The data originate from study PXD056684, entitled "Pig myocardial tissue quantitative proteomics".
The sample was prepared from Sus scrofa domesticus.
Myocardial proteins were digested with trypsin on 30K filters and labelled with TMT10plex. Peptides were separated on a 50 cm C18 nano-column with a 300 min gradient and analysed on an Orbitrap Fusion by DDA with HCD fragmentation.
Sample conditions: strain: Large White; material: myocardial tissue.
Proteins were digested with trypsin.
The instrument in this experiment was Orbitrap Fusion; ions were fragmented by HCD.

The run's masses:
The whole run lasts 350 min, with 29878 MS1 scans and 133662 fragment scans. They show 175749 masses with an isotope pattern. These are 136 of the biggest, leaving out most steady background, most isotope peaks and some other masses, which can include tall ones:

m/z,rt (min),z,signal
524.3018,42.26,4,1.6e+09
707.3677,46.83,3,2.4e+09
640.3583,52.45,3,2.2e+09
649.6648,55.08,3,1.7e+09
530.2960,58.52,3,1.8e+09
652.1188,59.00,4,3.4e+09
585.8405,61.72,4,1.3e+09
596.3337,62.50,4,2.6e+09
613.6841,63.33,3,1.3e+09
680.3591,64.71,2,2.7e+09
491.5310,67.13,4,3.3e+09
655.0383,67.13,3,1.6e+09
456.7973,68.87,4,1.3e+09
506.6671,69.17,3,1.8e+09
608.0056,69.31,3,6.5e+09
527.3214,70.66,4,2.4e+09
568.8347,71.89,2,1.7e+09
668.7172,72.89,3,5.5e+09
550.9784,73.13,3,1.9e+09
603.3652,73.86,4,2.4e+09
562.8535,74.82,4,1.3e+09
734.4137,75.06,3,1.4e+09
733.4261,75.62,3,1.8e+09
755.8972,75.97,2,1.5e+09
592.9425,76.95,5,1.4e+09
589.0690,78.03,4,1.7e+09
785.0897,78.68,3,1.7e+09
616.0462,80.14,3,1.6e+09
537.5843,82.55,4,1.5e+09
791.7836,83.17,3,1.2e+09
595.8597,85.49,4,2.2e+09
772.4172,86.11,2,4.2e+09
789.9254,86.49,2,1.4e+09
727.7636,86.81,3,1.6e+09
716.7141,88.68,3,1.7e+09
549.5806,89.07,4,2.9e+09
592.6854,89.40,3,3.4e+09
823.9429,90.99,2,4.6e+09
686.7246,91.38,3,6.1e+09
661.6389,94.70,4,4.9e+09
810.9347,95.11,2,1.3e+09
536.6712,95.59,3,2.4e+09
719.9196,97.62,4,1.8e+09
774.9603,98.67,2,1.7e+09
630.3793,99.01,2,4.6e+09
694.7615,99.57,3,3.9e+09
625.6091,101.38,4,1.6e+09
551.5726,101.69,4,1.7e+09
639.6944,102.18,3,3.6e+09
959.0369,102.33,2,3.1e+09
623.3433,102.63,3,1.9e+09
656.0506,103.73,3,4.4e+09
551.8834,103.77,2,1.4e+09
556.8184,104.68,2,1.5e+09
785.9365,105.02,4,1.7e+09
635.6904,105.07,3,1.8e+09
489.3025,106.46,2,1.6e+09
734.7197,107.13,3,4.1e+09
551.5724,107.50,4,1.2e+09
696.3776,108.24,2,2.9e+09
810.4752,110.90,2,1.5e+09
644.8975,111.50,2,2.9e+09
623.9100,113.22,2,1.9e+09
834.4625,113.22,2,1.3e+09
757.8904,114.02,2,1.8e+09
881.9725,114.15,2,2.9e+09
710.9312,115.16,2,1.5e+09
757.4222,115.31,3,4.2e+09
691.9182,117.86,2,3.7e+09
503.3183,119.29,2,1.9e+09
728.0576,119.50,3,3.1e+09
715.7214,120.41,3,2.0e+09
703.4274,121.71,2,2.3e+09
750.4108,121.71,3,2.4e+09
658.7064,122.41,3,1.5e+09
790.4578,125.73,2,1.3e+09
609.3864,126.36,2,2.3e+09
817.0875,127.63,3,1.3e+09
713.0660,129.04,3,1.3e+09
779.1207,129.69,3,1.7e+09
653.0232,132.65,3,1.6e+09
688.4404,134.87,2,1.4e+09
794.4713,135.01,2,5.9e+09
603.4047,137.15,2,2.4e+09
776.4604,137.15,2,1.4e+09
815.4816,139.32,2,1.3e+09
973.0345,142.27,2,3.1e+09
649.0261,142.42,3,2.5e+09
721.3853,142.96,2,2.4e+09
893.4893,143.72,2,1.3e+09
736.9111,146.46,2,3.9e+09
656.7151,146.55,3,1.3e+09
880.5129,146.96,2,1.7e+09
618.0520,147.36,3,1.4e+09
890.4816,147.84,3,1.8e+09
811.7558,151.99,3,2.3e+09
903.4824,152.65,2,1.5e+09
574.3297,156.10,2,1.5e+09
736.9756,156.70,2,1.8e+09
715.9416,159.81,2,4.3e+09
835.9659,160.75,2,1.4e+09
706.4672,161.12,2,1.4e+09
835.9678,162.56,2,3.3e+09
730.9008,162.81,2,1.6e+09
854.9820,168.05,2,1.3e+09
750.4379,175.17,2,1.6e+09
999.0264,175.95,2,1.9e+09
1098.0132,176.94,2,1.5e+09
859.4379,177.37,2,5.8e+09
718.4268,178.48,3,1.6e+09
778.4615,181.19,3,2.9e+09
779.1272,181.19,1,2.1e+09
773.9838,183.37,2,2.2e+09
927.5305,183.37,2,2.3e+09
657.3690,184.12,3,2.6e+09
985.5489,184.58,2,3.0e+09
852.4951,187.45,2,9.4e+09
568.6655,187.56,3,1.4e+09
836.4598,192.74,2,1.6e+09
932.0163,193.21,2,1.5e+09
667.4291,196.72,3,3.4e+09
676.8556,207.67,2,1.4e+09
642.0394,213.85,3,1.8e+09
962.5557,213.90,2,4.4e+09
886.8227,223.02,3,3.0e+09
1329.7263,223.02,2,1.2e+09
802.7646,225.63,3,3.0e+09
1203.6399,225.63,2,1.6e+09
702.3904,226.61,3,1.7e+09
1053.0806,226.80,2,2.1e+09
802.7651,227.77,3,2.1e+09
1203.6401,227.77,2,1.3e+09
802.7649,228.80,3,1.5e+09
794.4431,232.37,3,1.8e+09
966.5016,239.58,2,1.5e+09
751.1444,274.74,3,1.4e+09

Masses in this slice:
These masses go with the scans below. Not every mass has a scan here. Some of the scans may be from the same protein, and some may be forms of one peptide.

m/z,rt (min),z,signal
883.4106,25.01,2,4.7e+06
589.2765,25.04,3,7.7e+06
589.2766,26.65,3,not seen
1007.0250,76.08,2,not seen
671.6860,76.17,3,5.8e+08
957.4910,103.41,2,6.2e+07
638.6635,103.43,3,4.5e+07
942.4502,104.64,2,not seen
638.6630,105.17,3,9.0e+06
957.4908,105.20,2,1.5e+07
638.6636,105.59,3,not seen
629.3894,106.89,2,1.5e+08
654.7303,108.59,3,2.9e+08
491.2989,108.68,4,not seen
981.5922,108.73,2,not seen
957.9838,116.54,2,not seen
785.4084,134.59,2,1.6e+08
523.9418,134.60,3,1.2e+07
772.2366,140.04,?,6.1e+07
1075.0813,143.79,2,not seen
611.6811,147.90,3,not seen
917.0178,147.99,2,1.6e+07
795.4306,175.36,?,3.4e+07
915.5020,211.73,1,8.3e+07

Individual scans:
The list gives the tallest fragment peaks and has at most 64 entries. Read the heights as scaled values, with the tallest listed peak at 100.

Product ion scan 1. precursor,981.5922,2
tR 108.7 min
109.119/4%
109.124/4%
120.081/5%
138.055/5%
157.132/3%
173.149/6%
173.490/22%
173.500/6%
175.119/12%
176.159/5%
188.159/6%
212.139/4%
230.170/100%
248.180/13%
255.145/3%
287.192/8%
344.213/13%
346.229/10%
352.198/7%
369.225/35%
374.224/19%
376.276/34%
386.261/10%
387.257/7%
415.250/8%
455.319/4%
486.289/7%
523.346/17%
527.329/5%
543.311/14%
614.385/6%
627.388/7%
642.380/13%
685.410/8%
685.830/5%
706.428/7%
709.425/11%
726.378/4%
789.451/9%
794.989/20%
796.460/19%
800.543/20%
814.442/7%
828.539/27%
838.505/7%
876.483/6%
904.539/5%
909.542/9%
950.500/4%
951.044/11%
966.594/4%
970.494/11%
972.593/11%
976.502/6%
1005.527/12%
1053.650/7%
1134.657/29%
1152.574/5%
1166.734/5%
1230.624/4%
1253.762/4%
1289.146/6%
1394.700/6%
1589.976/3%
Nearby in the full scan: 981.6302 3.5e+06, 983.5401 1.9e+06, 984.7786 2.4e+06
Candidate: [TMT6plex]-GSPK[TMT6plex]PQISWFK[TMT6plex] (0.99)
Source protein: Myosin-binding protein C, cardiac-type (A0A8D0S2S8)
Fragment matches: 376.276: y1; 523.346: y2; 709.425: y3; 796.460: y4; 909.542: y5; 1134.657: y7; 794.989: y9++; 838.505: y10++; 287.192: b1; 374.224: b2; 828.539: b4; 1053.650: b6; 527.329: b6++; 1166.734: b7; 1253.762: b8; 627.388: b8++; 346.229: a2; 800.543: a4; 972.593: p-H2O++; 120.081: immonium F; 230.170: intact tag

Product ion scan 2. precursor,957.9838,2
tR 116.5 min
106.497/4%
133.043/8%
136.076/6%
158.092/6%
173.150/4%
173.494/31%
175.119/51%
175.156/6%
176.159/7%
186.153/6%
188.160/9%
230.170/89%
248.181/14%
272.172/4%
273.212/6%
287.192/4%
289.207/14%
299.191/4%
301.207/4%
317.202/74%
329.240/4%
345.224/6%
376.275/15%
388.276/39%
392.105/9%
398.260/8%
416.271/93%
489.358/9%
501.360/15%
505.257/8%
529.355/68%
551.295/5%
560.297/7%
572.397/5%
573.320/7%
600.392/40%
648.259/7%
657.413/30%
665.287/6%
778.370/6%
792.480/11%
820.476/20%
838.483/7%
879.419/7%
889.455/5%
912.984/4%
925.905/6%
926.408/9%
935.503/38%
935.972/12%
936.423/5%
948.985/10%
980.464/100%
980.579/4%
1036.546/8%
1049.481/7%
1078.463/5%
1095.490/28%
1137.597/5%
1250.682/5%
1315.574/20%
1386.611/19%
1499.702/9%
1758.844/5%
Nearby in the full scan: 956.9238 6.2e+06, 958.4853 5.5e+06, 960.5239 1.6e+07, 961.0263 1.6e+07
Candidate: [TMT6plex]-SVIAGYN[Deamidated]TTLC[Carbamidomethyl]C[Carbamidomethyl]AVR (0.99)
Source protein: Myosin-binding protein C, cardiac-type (A0A8D0S2S8)
Fragment matches: 175.119: y1; 345.224: y3; 505.257: y4; 665.287: y5; 778.370: y6; 879.419: y7; 980.464: y8; 1095.490: y9; 1315.574: y11; 1386.611: y12; 1499.702: y13; 317.202: b1; 416.271: b2; 529.355: b3; 600.392: b4; 657.413: b5; 820.476: b6; 935.503: b7; 1036.546: b8; 1137.597: b9; 1250.682: b10; 158.092: y1-NH3; 648.259: y5-NH3; 1078.463: y9-NH3; 398.260: b2-H2O; 289.207: a1; 388.276: a2; 501.360: a3; 572.397: a4; 792.480: a6; 948.985: p-H2O++; 392.105: internal C[Carbamidomethyl]C[Carbamidomethyl]A; 133.043: immonium C(cam); 136.076: immonium Y; 230.170: intact tag

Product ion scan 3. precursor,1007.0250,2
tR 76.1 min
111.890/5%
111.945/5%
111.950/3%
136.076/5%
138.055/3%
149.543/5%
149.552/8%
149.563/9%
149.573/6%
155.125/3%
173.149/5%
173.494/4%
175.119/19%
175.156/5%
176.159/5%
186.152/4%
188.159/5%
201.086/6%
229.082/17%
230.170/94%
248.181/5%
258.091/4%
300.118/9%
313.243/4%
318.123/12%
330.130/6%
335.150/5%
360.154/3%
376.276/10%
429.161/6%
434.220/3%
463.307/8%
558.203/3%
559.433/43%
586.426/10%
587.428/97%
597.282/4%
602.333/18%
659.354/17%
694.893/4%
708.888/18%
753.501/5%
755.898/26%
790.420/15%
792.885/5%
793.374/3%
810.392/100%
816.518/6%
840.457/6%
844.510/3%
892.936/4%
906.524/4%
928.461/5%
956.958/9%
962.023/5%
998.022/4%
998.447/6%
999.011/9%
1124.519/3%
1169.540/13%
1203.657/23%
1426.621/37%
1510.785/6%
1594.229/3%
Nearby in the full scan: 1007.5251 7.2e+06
Candidate: [TMT6plex]-K[TMT6plex]PC[Carbamidomethyl]PFDGGVYVC[Carbamidomethyl]R (0.99)
Source protein: Myosin-binding protein C, cardiac-type (A0A8D0S2S8)
Fragment matches: 175.119: y1; 335.150: y2; 434.220: y3; 597.282: y4; 810.392: y7; 1169.540: y10; 1426.621: y12; 587.428: b1; 844.510: b3; 1203.657: b6; 602.333: b6++; 659.354: b8++; 708.888: b9++; 790.420: b10++; 318.123: y2-NH3; 559.433: a1; 816.518: a3; 998.022: p-H2O++; 258.091: internal PC[Carbamidomethyl]; 360.154: internal PFD; 136.076: immonium Y; 230.170: intact tag

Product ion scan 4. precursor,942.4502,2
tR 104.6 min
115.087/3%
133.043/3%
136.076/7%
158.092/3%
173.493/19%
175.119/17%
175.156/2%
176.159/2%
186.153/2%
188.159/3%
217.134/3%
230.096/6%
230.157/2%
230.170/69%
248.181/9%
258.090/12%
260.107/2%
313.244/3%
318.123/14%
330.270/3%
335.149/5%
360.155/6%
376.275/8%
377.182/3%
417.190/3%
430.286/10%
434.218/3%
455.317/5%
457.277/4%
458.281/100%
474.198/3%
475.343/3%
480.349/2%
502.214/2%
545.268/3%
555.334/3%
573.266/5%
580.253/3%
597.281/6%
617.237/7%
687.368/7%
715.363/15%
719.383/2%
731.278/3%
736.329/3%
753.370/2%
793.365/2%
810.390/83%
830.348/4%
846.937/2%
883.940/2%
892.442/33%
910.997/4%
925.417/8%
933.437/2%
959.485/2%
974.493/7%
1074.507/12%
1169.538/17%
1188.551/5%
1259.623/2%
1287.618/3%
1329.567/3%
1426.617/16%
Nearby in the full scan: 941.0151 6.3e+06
Compared with scan 3, the neutral mass is about 129.15 Da lighter. Recurring here: that scan's y1, y2, y3, y4, y7, y10 and y12. Moved by the same mass: scan 3's b1 to 458.281, b3 to 715.363, b6 to 1074.507.
Candidate: [TMT6plex]-K[Succinyl]PC[Carbamidomethyl]PFDGGVYVC[Carbamidomethyl]R (0.90)
Source protein: Myosin-binding protein C, cardiac-type (A0A8D0S2S8)
Fragment matches: 175.119: y1; 335.149: y2; 434.218: y3; 597.281: y4; 753.370: y6; 810.390: y7; 925.417: y8; 1169.538: y10; 1329.567: y11; 1426.617: y12; 458.281: b1; 555.334: b2; 715.363: b3; 959.485: b5; 1074.507: b6; 1188.551: b8; 1287.618: b9; 158.092: y1-NH3; 318.123: y2-NH3; 417.190: y3-NH3; 580.253: y4-NH3; 793.365: y7-NH3; 430.286: a1; 687.368: a3; 1259.623: a9; 933.437: p-H2O++; 230.096: internal PC[Carbamidomethyl]-CO; 258.090: internal PC[Carbamidomethyl]; 260.107: internal VC[Carbamidomethyl]; 360.155: internal PFD; 377.182: internal GGVY; 474.198: internal PFDGG; 502.214: internal PC[Carbamidomethyl]PF; 573.266: internal PFDGGV; 617.237: internal PC[Carbamidomethyl]PFD; 133.043: immonium C(cam); 136.076: immonium Y; 230.170: intact tag

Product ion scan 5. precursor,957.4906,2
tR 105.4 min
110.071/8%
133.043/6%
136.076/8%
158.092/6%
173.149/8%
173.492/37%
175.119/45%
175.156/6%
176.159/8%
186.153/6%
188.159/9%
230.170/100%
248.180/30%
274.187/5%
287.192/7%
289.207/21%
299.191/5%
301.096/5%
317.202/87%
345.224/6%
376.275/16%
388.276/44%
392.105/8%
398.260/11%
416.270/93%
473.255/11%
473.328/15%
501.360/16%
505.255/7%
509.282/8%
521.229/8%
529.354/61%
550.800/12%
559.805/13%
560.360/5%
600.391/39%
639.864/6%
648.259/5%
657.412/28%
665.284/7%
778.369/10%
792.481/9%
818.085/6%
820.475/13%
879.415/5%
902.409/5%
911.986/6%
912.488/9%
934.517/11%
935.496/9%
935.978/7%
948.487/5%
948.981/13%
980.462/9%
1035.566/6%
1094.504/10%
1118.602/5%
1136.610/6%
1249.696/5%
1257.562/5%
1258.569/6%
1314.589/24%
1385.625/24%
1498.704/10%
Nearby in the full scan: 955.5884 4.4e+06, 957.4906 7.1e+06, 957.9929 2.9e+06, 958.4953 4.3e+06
Relative to scan 2, this peptide measures about 0.99 Da lighter. The peaks in common include scan 2's b6, y1, y3, y4, y5, y6, y7 and y8. Moved by the same mass: scan 2's b7 to 934.517, b8 to 1035.566, b9 to 1136.610, b10 to 1249.696, y9 to 1094.504.
Candidate: [TMT6plex]-SVIAGYNTTLC[Carbamidomethyl]C[Carbamidomethyl]AVR (0.99)
Source protein: Myosin-binding protein C, cardiac-type (A0A8D0S2S8)
Fragment matches: 175.119: y1; 274.187: y2; 345.224: y3; 505.255: y4; 665.284: y5; 778.369: y6; 879.415: y7; 980.462: y8; 1094.504: y9; 1257.562: y10; 1314.589: y11; 1385.625: y12; 1498.704: y13; 317.202: b1; 416.270: b2; 529.354: b3; 600.391: b4; 657.412: b5; 820.475: b6; 934.517: b7; 1035.566: b8; 1136.610: b9; 1249.696: b10; 158.092: y1-NH3; 648.259: y5-NH3; 398.260: b2-H2O; 1118.602: b9-H2O; 289.207: a1; 388.276: a2; 501.360: a3; 792.481: a6; 948.487: p-H2O++; 948.981: p-NH3++; 392.105: internal C[Carbamidomethyl]C[Carbamidomethyl]A; 133.043: immonium C(cam); 136.076: immonium Y; 230.170: intact tag; 1258.569: y10 isotope

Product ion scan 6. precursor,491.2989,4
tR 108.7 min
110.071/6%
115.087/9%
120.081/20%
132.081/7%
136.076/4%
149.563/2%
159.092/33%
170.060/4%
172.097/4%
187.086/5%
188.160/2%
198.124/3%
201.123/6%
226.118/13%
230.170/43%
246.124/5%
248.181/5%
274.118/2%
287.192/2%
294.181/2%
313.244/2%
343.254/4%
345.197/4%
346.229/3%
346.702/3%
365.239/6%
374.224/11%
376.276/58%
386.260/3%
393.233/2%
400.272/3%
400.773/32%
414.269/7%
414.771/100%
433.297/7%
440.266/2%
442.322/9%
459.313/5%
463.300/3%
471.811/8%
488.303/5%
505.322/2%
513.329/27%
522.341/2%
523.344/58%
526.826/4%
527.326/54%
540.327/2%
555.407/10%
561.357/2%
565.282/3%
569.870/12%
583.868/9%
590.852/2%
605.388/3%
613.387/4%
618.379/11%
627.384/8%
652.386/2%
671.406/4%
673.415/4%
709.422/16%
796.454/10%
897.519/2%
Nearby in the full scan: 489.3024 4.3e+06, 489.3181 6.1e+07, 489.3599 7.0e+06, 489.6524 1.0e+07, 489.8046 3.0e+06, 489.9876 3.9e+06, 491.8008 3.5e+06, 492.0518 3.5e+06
Same neutral mass as scan 1, at another charge and at about the same time. Shared peaks include scan 1's b1, b2, b6++, b8++, y1, y2, y3 and y4.
Candidate: [TMT6plex]-GSPK[TMT6plex]PQISWFK[TMT6plex] (0.99)
Source protein: Myosin-binding protein C, cardiac-type (A0A8D0S2S8)
Fragment matches: 376.276: y1; 523.344: y2; 709.422: y3; 796.454: y4; 287.192: b1; 374.224: b2; 414.771: b4++; 463.300: b5++; 527.326: b6++; 583.868: b7++; 627.384: b8++; 346.702: y3-NH3++; 618.379: b8-H2O++; 346.229: a2; 198.124: internal PQ-CO; 201.123: internal IS; 226.118: internal PQ; 246.124: internal SW-CO; 274.118: internal SW; 120.081: immonium F; 159.092: immonium W; 230.170: intact tag

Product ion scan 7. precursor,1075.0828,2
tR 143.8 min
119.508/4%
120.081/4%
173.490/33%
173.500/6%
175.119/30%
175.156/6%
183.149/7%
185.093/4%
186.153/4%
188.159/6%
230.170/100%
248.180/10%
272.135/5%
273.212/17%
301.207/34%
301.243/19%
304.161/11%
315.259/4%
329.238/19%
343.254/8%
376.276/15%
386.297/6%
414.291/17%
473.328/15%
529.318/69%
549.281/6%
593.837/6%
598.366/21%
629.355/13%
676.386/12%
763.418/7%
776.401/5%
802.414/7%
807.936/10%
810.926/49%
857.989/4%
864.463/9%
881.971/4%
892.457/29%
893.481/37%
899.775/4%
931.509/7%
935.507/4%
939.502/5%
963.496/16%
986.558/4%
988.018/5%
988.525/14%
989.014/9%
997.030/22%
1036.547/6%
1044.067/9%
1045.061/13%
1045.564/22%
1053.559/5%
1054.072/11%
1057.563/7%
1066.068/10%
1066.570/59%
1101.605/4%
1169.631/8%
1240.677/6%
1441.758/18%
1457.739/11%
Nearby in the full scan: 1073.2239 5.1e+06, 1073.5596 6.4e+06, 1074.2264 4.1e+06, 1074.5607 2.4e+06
Candidate: [TMT6plex]-ALDFSEAPSFTRPLVNR (0.99)
Source protein: Myosin-binding protein C, cardiac-type (A0A8D0S2S8)
Fragment matches: 175.119: y1; 598.366: y5; 593.837: y10++; 629.355: y11++; 810.926: y14++; 301.207: b1; 414.291: b2; 529.318: b3; 676.386: b4; 763.418: b5; 892.457: b6; 963.496: b7; 776.401: b12++; 988.018: b16++; 272.135: y2-NH3; 1169.631: y10-NH3; 1240.677: y11-NH3; 802.414: y14-NH3++; 273.212: a1; 386.297: a2; 864.463: a6; 935.507: a7; 1066.068: p-H2O++; 1066.570: p-NH3++; 185.093: internal PS; 120.081: immonium F; 230.170: intact tag

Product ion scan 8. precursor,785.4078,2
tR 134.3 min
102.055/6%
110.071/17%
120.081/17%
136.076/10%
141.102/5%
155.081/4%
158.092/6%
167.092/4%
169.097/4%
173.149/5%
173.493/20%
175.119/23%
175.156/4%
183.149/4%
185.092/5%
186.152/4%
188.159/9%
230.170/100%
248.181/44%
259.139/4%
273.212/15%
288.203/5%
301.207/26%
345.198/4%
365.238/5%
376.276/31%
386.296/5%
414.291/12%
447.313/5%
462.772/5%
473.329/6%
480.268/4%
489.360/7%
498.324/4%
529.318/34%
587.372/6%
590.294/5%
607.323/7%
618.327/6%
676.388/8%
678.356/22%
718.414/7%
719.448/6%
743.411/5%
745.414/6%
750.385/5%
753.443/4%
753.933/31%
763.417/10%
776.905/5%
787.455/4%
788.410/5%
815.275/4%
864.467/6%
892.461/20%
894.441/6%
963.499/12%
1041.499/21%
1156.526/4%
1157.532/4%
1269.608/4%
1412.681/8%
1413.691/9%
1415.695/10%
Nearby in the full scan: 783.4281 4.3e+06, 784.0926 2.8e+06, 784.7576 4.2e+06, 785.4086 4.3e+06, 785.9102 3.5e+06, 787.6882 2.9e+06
Compared with scan 7, this peptide measures about 579.35 Da lighter. Shared peaks include that scan's b1, b2, b3, b4, b5, b6, b7 and y1.
Candidate: [TMT6plex]-ALDFSEAPSFTR (0.99)
Source protein: Myosin-binding protein C, cardiac-type (A0A8D0S2S8)
Fragment matches: 175.119: y1; 607.323: y5; 678.356: y6; 1041.499: y9; 1156.526: y10; 1269.608: y11; 301.207: b1; 414.291: b2; 529.318: b3; 676.388: b4; 763.417: b5; 892.461: b6; 963.499: b7; 158.092: y1-NH3; 259.139: y2-NH3; 590.294: y5-NH3; 745.414: b5-H2O; 273.212: a1; 386.296: a2; 864.467: a6; 102.055: immonium E; 120.081: immonium F; 230.170: intact tag; 1157.532: y10 isotope

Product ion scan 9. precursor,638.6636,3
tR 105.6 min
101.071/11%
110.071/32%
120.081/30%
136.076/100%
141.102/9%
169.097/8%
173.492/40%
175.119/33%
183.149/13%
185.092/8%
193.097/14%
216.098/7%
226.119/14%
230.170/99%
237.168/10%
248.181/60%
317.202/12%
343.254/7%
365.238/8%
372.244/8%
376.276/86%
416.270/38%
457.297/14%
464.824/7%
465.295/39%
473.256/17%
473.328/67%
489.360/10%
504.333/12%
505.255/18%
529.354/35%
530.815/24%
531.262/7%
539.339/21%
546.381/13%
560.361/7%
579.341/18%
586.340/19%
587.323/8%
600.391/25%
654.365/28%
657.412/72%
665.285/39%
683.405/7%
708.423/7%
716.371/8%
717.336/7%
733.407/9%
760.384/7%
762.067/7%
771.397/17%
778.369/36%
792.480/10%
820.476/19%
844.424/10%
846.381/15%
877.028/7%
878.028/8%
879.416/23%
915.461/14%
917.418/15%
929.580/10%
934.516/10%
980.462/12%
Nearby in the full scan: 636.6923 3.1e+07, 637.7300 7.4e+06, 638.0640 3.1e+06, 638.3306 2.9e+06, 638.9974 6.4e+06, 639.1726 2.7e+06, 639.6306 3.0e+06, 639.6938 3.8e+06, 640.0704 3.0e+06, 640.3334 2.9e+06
Same neutral mass as scan 5, at another charge and at about the same time. The peaks in common include that scan's b6, b7, y1, y4, y5, y6, y7 and y8.
Candidate: [TMT6plex]-SVIAGYNTTLC[Carbamidomethyl]C[Carbamidomethyl]AVR (0.99)
Source protein: Myosin-binding protein C, cardiac-type (A0A8D0S2S8)
Fragment matches: 175.119: y1; 505.255: y4; 665.285: y5; 778.369: y6; 879.416: y7; 980.462: y8; 317.202: b1; 416.270: b2; 529.354: b3; 600.391: b4; 657.412: b5; 820.476: b6; 934.516: b7; 792.480: a6; 136.076: immonium Y; 230.170: intact tag

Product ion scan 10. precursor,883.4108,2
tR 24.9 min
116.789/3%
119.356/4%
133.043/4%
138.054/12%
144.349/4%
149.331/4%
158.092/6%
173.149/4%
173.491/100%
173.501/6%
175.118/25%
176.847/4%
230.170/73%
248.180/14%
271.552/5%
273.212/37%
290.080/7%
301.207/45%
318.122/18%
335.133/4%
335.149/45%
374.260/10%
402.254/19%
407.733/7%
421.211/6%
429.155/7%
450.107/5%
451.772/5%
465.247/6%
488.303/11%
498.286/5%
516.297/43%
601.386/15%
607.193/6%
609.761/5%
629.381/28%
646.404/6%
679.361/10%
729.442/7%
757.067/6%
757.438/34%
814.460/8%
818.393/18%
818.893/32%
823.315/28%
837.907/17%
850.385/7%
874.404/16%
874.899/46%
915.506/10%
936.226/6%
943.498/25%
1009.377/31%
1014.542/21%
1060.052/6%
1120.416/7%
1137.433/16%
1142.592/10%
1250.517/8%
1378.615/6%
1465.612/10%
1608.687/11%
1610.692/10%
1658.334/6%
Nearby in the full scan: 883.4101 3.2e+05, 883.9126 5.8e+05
Candidate: [TMT6plex]-ATNLQGEAQC[Carbamidomethyl]EC[Carbamidomethyl]R (0.99)
Source protein: Myosin-binding protein C, cardiac-type (A0A8D0S2S8)
Fragment matches: 175.118: y1; 335.149: y2; 823.315: y6; 1009.377: y8; 1137.433: y9; 1250.517: y10; 1465.612: y12; 301.207: b1; 402.254: b2; 516.297: b3; 629.381: b4; 757.438: b5; 814.460: b6; 943.498: b7; 1014.542: b8; 1142.592: b9; 158.092: y1-NH3; 318.122: y2-NH3; 607.193: y4-NH3; 1120.416: y9-NH3; 498.286: b3-H2O; 273.212: a1; 374.260: a2; 488.303: a3; 601.386: a4; 729.442: a5; 915.506: a7; 874.404: p-H2O++; 874.899: p-NH3++; 290.080: internal C[Carbamidomethyl]E; 450.107: internal C[Carbamidomethyl]EC[Carbamidomethyl]; 133.043: immonium C(cam); 230.170: intact tag

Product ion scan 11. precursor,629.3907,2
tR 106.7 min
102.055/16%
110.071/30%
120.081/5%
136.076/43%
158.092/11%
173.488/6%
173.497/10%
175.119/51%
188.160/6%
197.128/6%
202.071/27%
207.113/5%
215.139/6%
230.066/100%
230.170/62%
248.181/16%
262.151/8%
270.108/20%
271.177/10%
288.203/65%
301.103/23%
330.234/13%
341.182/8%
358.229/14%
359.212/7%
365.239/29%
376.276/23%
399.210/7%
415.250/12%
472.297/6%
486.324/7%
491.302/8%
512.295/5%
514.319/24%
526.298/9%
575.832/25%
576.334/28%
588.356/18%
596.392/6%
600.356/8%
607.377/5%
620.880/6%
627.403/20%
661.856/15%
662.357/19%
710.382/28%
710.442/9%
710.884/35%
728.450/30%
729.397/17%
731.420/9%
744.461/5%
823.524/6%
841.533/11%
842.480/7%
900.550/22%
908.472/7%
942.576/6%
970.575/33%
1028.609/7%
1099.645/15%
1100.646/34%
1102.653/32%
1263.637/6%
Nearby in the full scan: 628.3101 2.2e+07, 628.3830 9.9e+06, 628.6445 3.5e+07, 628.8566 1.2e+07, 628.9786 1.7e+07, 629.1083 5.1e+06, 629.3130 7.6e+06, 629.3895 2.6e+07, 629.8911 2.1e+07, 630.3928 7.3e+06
Candidate: [TMT6plex]-QGVLTLEIR (0.99)
Source protein: Myosin-binding protein C, cardiac-type (A0A8D0S2S8)
Fragment matches: 175.119: y1; 288.203: y2; 744.461: y6; 900.550: y8; 358.229: b1; 415.250: b2; 514.319: b3; 627.403: b4; 728.450: b5; 841.533: b6; 970.575: b7; 158.092: y1-NH3; 271.177: y2-NH3; 710.442: b5-H2O; 823.524: b6-H2O; 330.234: a1; 486.324: a3; 942.576: a7; 620.880: p-NH3++; 102.055: immonium E; 230.170: intact tag

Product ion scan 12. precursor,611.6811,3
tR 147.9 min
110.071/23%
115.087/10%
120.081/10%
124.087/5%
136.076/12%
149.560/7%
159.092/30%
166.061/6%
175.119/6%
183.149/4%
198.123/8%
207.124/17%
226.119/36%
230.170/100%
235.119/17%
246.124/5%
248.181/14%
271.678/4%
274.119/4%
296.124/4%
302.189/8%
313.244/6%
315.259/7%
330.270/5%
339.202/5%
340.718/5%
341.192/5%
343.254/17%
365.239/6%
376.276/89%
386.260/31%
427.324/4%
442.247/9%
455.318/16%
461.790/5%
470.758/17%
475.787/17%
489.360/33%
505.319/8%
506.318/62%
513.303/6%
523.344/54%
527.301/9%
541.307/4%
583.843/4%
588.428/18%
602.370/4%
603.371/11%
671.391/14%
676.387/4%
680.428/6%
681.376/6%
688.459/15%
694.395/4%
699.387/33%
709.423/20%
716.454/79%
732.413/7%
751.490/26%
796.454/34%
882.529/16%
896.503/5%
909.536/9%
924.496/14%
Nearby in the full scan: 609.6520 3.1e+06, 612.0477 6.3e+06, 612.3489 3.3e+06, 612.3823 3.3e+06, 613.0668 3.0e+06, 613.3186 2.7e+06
Compared with scan 6, the neutral mass is about 129.15 Da lighter. Recurring here: that scan's y1, y2 and y3.
Candidate: [TMT6plex]-GSPK[Succinyl]PQISWFK[TMT6plex] (0.90)
Source protein: Myosin-binding protein C, cardiac-type (A0A8D0S2S8)
Fragment matches: 376.276: y1; 523.344: y2; 709.423: y3; 909.536: y5; 699.387: b4; 924.496: b6; 506.318: y2-NH3; 681.376: b4-H2O; 341.192: b4-H2O++; 671.391: a4; 896.503: a6; 339.202: internal PQI; 120.081: immonium F; 159.092: immonium W; 230.170: intact tag

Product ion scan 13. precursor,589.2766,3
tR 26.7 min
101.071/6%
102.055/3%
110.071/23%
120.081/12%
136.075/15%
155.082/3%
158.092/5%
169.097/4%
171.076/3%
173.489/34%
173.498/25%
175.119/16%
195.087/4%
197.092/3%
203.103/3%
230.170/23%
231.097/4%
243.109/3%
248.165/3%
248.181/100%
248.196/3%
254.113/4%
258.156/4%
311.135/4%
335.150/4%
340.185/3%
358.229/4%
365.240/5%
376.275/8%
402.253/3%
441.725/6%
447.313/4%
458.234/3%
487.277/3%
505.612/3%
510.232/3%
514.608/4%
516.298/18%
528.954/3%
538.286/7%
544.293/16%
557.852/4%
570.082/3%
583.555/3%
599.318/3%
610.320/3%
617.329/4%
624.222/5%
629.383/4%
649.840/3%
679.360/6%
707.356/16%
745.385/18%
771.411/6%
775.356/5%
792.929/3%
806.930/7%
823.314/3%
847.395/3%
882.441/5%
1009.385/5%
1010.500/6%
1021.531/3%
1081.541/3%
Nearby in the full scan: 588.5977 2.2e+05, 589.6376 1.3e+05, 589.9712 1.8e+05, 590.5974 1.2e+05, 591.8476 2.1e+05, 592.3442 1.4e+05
The same neutral mass as scan 10, at another charge, but 2 min later. Shared peaks include scan 10's b2, b3, b4, y1, y2, y6 and y8.
Candidate: [TMT6plex]-ATNLQGEAQC[Carbamidomethyl]EC[Carbamidomethyl]R (0.90)
Source protein: Myosin-binding protein C, cardiac-type (A0A8D0S2S8)
Fragment matches: 175.119: y1; 335.150: y2; 624.222: y4; 823.314: y6; 1009.385: y8; 402.253: b2; 516.298: b3; 629.383: b4; 158.092: y1-NH3; 101.071: immonium Q; 102.055: immonium E; 230.170: intact tag

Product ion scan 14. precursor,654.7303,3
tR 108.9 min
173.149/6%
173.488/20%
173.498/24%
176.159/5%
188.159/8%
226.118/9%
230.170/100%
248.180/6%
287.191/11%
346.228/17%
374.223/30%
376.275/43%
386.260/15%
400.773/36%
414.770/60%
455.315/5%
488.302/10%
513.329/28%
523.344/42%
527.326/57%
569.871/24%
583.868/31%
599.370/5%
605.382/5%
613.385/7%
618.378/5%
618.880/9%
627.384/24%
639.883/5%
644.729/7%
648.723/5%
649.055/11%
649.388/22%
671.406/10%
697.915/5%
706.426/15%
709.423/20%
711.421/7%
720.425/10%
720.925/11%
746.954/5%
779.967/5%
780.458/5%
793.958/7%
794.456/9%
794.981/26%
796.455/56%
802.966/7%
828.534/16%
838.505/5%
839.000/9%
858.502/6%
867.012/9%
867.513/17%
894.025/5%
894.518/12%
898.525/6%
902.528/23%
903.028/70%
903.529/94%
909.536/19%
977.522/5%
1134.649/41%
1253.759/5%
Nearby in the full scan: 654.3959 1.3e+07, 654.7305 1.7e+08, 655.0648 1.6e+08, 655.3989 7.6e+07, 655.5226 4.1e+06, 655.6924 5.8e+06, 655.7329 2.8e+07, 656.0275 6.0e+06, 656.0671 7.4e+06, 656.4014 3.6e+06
Same neutral mass as scan 1, in a different charge state and at about the same time. Recurring here: scan 1's y1, y2, y3, y4, y5, y7, y9++ and y10++.
Candidate: [TMT6plex]-GSPK[TMT6plex]PQISWFK[TMT6plex] (0.99)
Source protein: Myosin-binding protein C, cardiac-type (A0A8D0S2S8)
Fragment matches: 376.275: y1; 523.344: y2; 709.423: y3; 796.455: y4; 909.536: y5; 1134.649: y7; 794.981: y9++; 838.505: y10++; 287.191: b1; 374.223: b2; 828.534: b4; 414.770: b4++; 527.326: b6++; 583.868: b7++; 1253.759: b8; 627.384: b8++; 720.425: b9++; 793.958: b10++; 618.378: b8-H2O++; 711.421: b9-H2O++; 346.228: a2; 648.723: p-H2O+++; 649.055: p-NH3+++; 226.118: internal PQ; 455.315: internal PK[TMT6plex]; 230.170: intact tag; 649.388: p-NH3+++ isotope; 720.925: b9++ isotope; 794.456: b10++ isotope; 839.000: y10++ isotope

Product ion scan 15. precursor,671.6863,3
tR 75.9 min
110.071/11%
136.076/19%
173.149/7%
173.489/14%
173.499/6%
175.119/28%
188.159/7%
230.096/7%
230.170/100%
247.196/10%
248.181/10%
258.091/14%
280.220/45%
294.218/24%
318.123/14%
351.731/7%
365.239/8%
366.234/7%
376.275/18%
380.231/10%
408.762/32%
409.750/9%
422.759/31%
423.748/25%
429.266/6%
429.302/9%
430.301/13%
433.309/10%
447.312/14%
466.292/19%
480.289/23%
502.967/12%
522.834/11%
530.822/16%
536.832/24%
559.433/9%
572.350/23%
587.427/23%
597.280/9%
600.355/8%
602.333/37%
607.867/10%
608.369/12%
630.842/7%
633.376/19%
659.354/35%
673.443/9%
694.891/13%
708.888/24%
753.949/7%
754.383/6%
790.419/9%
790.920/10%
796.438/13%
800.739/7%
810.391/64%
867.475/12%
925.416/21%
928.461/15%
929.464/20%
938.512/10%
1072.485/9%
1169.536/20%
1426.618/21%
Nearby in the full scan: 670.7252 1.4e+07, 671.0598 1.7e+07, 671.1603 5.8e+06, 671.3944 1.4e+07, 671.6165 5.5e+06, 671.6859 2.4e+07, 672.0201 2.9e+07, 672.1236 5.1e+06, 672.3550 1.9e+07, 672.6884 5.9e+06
The same neutral mass as scan 3, in a different charge state and at about the same time. Shared peaks include that scan's b8++, b9++, b10++, y1, y4, y7, y10 and y12.
Candidate: [TMT6plex]-K[TMT6plex]PC[Carbamidomethyl]PFDGGVYVC[Carbamidomethyl]R (0.99)
Source protein: Myosin-binding protein C, cardiac-type (A0A8D0S2S8)
Fragment matches: 175.119: y1; 597.280: y4; 810.391: y7; 925.416: y8; 1072.485: y9; 1169.536: y10; 1426.618: y12; 587.427: b1; 294.218: b1++; 422.759: b3++; 602.333: b6++; 630.842: b7++; 659.354: b8++; 708.888: b9++; 790.419: b10++; 318.123: y2-NH3; 559.433: a1; 136.076: immonium Y; 230.170: intact tag; 790.920: b10++ isotope

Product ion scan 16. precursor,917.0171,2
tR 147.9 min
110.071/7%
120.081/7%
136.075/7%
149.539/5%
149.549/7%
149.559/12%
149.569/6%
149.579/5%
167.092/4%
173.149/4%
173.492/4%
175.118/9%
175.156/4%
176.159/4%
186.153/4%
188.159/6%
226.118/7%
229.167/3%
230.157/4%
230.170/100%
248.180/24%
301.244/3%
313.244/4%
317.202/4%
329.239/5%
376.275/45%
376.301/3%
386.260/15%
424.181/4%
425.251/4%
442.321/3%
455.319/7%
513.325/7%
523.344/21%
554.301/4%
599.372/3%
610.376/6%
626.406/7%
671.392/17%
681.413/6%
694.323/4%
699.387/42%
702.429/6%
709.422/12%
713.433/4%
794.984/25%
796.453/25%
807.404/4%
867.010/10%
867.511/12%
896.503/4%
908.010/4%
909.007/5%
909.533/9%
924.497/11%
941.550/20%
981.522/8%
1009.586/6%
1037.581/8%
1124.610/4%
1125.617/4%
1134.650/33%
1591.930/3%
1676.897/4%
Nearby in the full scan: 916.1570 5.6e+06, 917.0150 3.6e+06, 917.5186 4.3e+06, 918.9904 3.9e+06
Same neutral mass as scan 12, in a different charge state and at about the same time. Recurring here: scan 12's b4, b6, y1, y2, y3 and y5.
Candidate: [TMT6plex]-GSPK[Succinyl]PQISWFK[TMT6plex] (0.85)
Source protein: Myosin-binding protein C, cardiac-type (A0A8D0S2S8)
Fragment matches: 376.275: y1; 523.344: y2; 709.422: y3; 909.533: y5; 1134.650: y7; 699.387: b4; 924.497: b6; 1037.581: b7; 1124.610: b8; 554.301: b8-NH3++; 671.392: a4; 896.503: a6; 1009.586: a7; 908.010: p-H2O++; 120.081: immonium F; 230.170: intact tag; 1125.617: b8 isotope

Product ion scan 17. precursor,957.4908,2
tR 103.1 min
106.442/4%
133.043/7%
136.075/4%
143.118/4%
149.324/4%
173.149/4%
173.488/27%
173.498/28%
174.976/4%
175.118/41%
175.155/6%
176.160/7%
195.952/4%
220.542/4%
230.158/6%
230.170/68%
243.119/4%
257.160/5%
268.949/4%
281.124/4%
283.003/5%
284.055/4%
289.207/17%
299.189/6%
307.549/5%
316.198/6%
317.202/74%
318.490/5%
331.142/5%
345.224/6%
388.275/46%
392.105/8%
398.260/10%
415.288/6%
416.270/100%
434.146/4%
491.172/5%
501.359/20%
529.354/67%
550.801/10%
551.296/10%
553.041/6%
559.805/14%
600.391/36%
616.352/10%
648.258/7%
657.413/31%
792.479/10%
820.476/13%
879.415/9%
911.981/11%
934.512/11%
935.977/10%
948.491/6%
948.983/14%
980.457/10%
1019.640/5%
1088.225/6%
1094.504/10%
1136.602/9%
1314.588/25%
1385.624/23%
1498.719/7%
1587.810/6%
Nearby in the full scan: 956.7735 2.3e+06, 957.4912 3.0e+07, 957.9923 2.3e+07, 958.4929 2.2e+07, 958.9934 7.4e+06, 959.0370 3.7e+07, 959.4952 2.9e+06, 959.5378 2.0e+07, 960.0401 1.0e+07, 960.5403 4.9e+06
The same precursor as scan 5, but 2 min earlier. Recurring here: that scan's y1, y3, y7, y8, y9, y11, y12 and y13.
Candidate: [TMT6plex]-SVIAGYNTTLC[Carbamidomethyl]C[Carbamidomethyl]AVR (0.99)
Source protein: Myosin-binding protein C, cardiac-type (A0A8D0S2S8)
Fragment matches: 175.118: y1; 345.224: y3; 879.415: y7; 980.457: y8; 1094.504: y9; 1314.588: y11; 1385.624: y12; 1498.719: y13; 317.202: b1; 416.270: b2; 529.354: b3; 600.391: b4; 657.413: b5; 820.476: b6; 934.512: b7; 1136.602: b9; 257.160: y2-NH3; 648.258: y5-NH3; 398.260: b2-H2O; 289.207: a1; 388.275: a2; 501.359: a3; 792.479: a6; 948.491: p-H2O++; 948.983: p-NH3++; 331.142: internal C[Carbamidomethyl]AV; 392.105: internal C[Carbamidomethyl]C[Carbamidomethyl]A; 491.172: internal C[Carbamidomethyl]C[Carbamidomethyl]AV; 133.043: immonium C(cam); 136.075: immonium Y; 230.170: intact tag

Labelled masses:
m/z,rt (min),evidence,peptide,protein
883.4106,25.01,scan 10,[TMT6plex]-ATNLQGEAQC[Carbamidomethyl]EC[Carbamidomethyl]R,"Myosin-binding protein C, cardiac-type (A0A8D0S2S8)"
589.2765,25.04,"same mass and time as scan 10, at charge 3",[TMT6plex]-ATNLQGEAQC[Carbamidomethyl]EC[Carbamidomethyl]R,"Myosin-binding protein C, cardiac-type (A0A8D0S2S8)"
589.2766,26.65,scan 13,[TMT6plex]-ATNLQGEAQC[Carbamidomethyl]EC[Carbamidomethyl]R,"Myosin-binding protein C, cardiac-type (A0A8D0S2S8)"
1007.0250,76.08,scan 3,[TMT6plex]-K[TMT6plex]PC[Carbamidomethyl]PFDGGVYVC[Carbamidomethyl]R,"Myosin-binding protein C, cardiac-type (A0A8D0S2S8)"
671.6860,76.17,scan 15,[TMT6plex]-K[TMT6plex]PC[Carbamidomethyl]PFDGGVYVC[Carbamidomethyl]R,"Myosin-binding protein C, cardiac-type (A0A8D0S2S8)"
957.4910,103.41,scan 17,[TMT6plex]-SVIAGYNTTLC[Carbamidomethyl]C[Carbamidomethyl]AVR,"Myosin-binding protein C, cardiac-type (A0A8D0S2S8)"
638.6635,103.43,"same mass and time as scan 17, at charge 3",[TMT6plex]-SVIAGYNTTLC[Carbamidomethyl]C[Carbamidomethyl]AVR,"Myosin-binding protein C, cardiac-type (A0A8D0S2S8)"
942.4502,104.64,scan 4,[TMT6plex]-K[Succinyl]PC[Carbamidomethyl]PFDGGVYVC[Carbamidomethyl]R,"Myosin-binding protein C, cardiac-type (A0A8D0S2S8)"
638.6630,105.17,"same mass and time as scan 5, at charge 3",[TMT6plex]-SVIAGYNTTLC[Carbamidomethyl]C[Carbamidomethyl]AVR,"Myosin-binding protein C, cardiac-type (A0A8D0S2S8)"
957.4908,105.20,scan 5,[TMT6plex]-SVIAGYNTTLC[Carbamidomethyl]C[Carbamidomethyl]AVR,"Myosin-binding protein C, cardiac-type (A0A8D0S2S8)"
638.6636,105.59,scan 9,[TMT6plex]-SVIAGYNTTLC[Carbamidomethyl]C[Carbamidomethyl]AVR,"Myosin-binding protein C, cardiac-type (A0A8D0S2S8)"
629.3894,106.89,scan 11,[TMT6plex]-QGVLTLEIR,"Myosin-binding protein C, cardiac-type (A0A8D0S2S8)"
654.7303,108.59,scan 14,[TMT6plex]-GSPK[TMT6plex]PQISWFK[TMT6plex],"Myosin-binding protein C, cardiac-type (A0A8D0S2S8)"
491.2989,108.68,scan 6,[TMT6plex]-GSPK[TMT6plex]PQISWFK[TMT6plex],"Myosin-binding protein C, cardiac-type (A0A8D0S2S8)"
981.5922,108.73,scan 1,[TMT6plex]-GSPK[TMT6plex]PQISWFK[TMT6plex],"Myosin-binding protein C, cardiac-type (A0A8D0S2S8)"
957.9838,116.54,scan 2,[TMT6plex]-SVIAGYN[Deamidated]TTLC[Carbamidomethyl]C[Carbamidomethyl]AVR,"Myosin-binding protein C, cardiac-type (A0A8D0S2S8)"
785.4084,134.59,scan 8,[TMT6plex]-ALDFSEAPSFTR,"Myosin-binding protein C, cardiac-type (A0A8D0S2S8)"
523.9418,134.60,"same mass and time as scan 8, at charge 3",[TMT6plex]-ALDFSEAPSFTR,"Myosin-binding protein C, cardiac-type (A0A8D0S2S8)"
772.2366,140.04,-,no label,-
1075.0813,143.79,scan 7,[TMT6plex]-ALDFSEAPSFTRPLVNR,"Myosin-binding protein C, cardiac-type (A0A8D0S2S8)"
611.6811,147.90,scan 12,[TMT6plex]-GSPK[Succinyl]PQISWFK[TMT6plex],"Myosin-binding protein C, cardiac-type (A0A8D0S2S8)"
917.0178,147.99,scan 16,[TMT6plex]-GSPK[Succinyl]PQISWFK[TMT6plex],"Myosin-binding protein C, cardiac-type (A0A8D0S2S8)"
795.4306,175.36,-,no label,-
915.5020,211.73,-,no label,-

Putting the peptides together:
- Scans 1, 2, 3, 4, 5, 6, 7, 8, 9, 10, 11, 12, 13, 14, 15, 16 and 17: 7 peptides of Myosin-binding protein C, cardiac-type (A0A8D0S2S8). These scans cover residues 1174-1216 and 1233-1267 of its 1274 residues.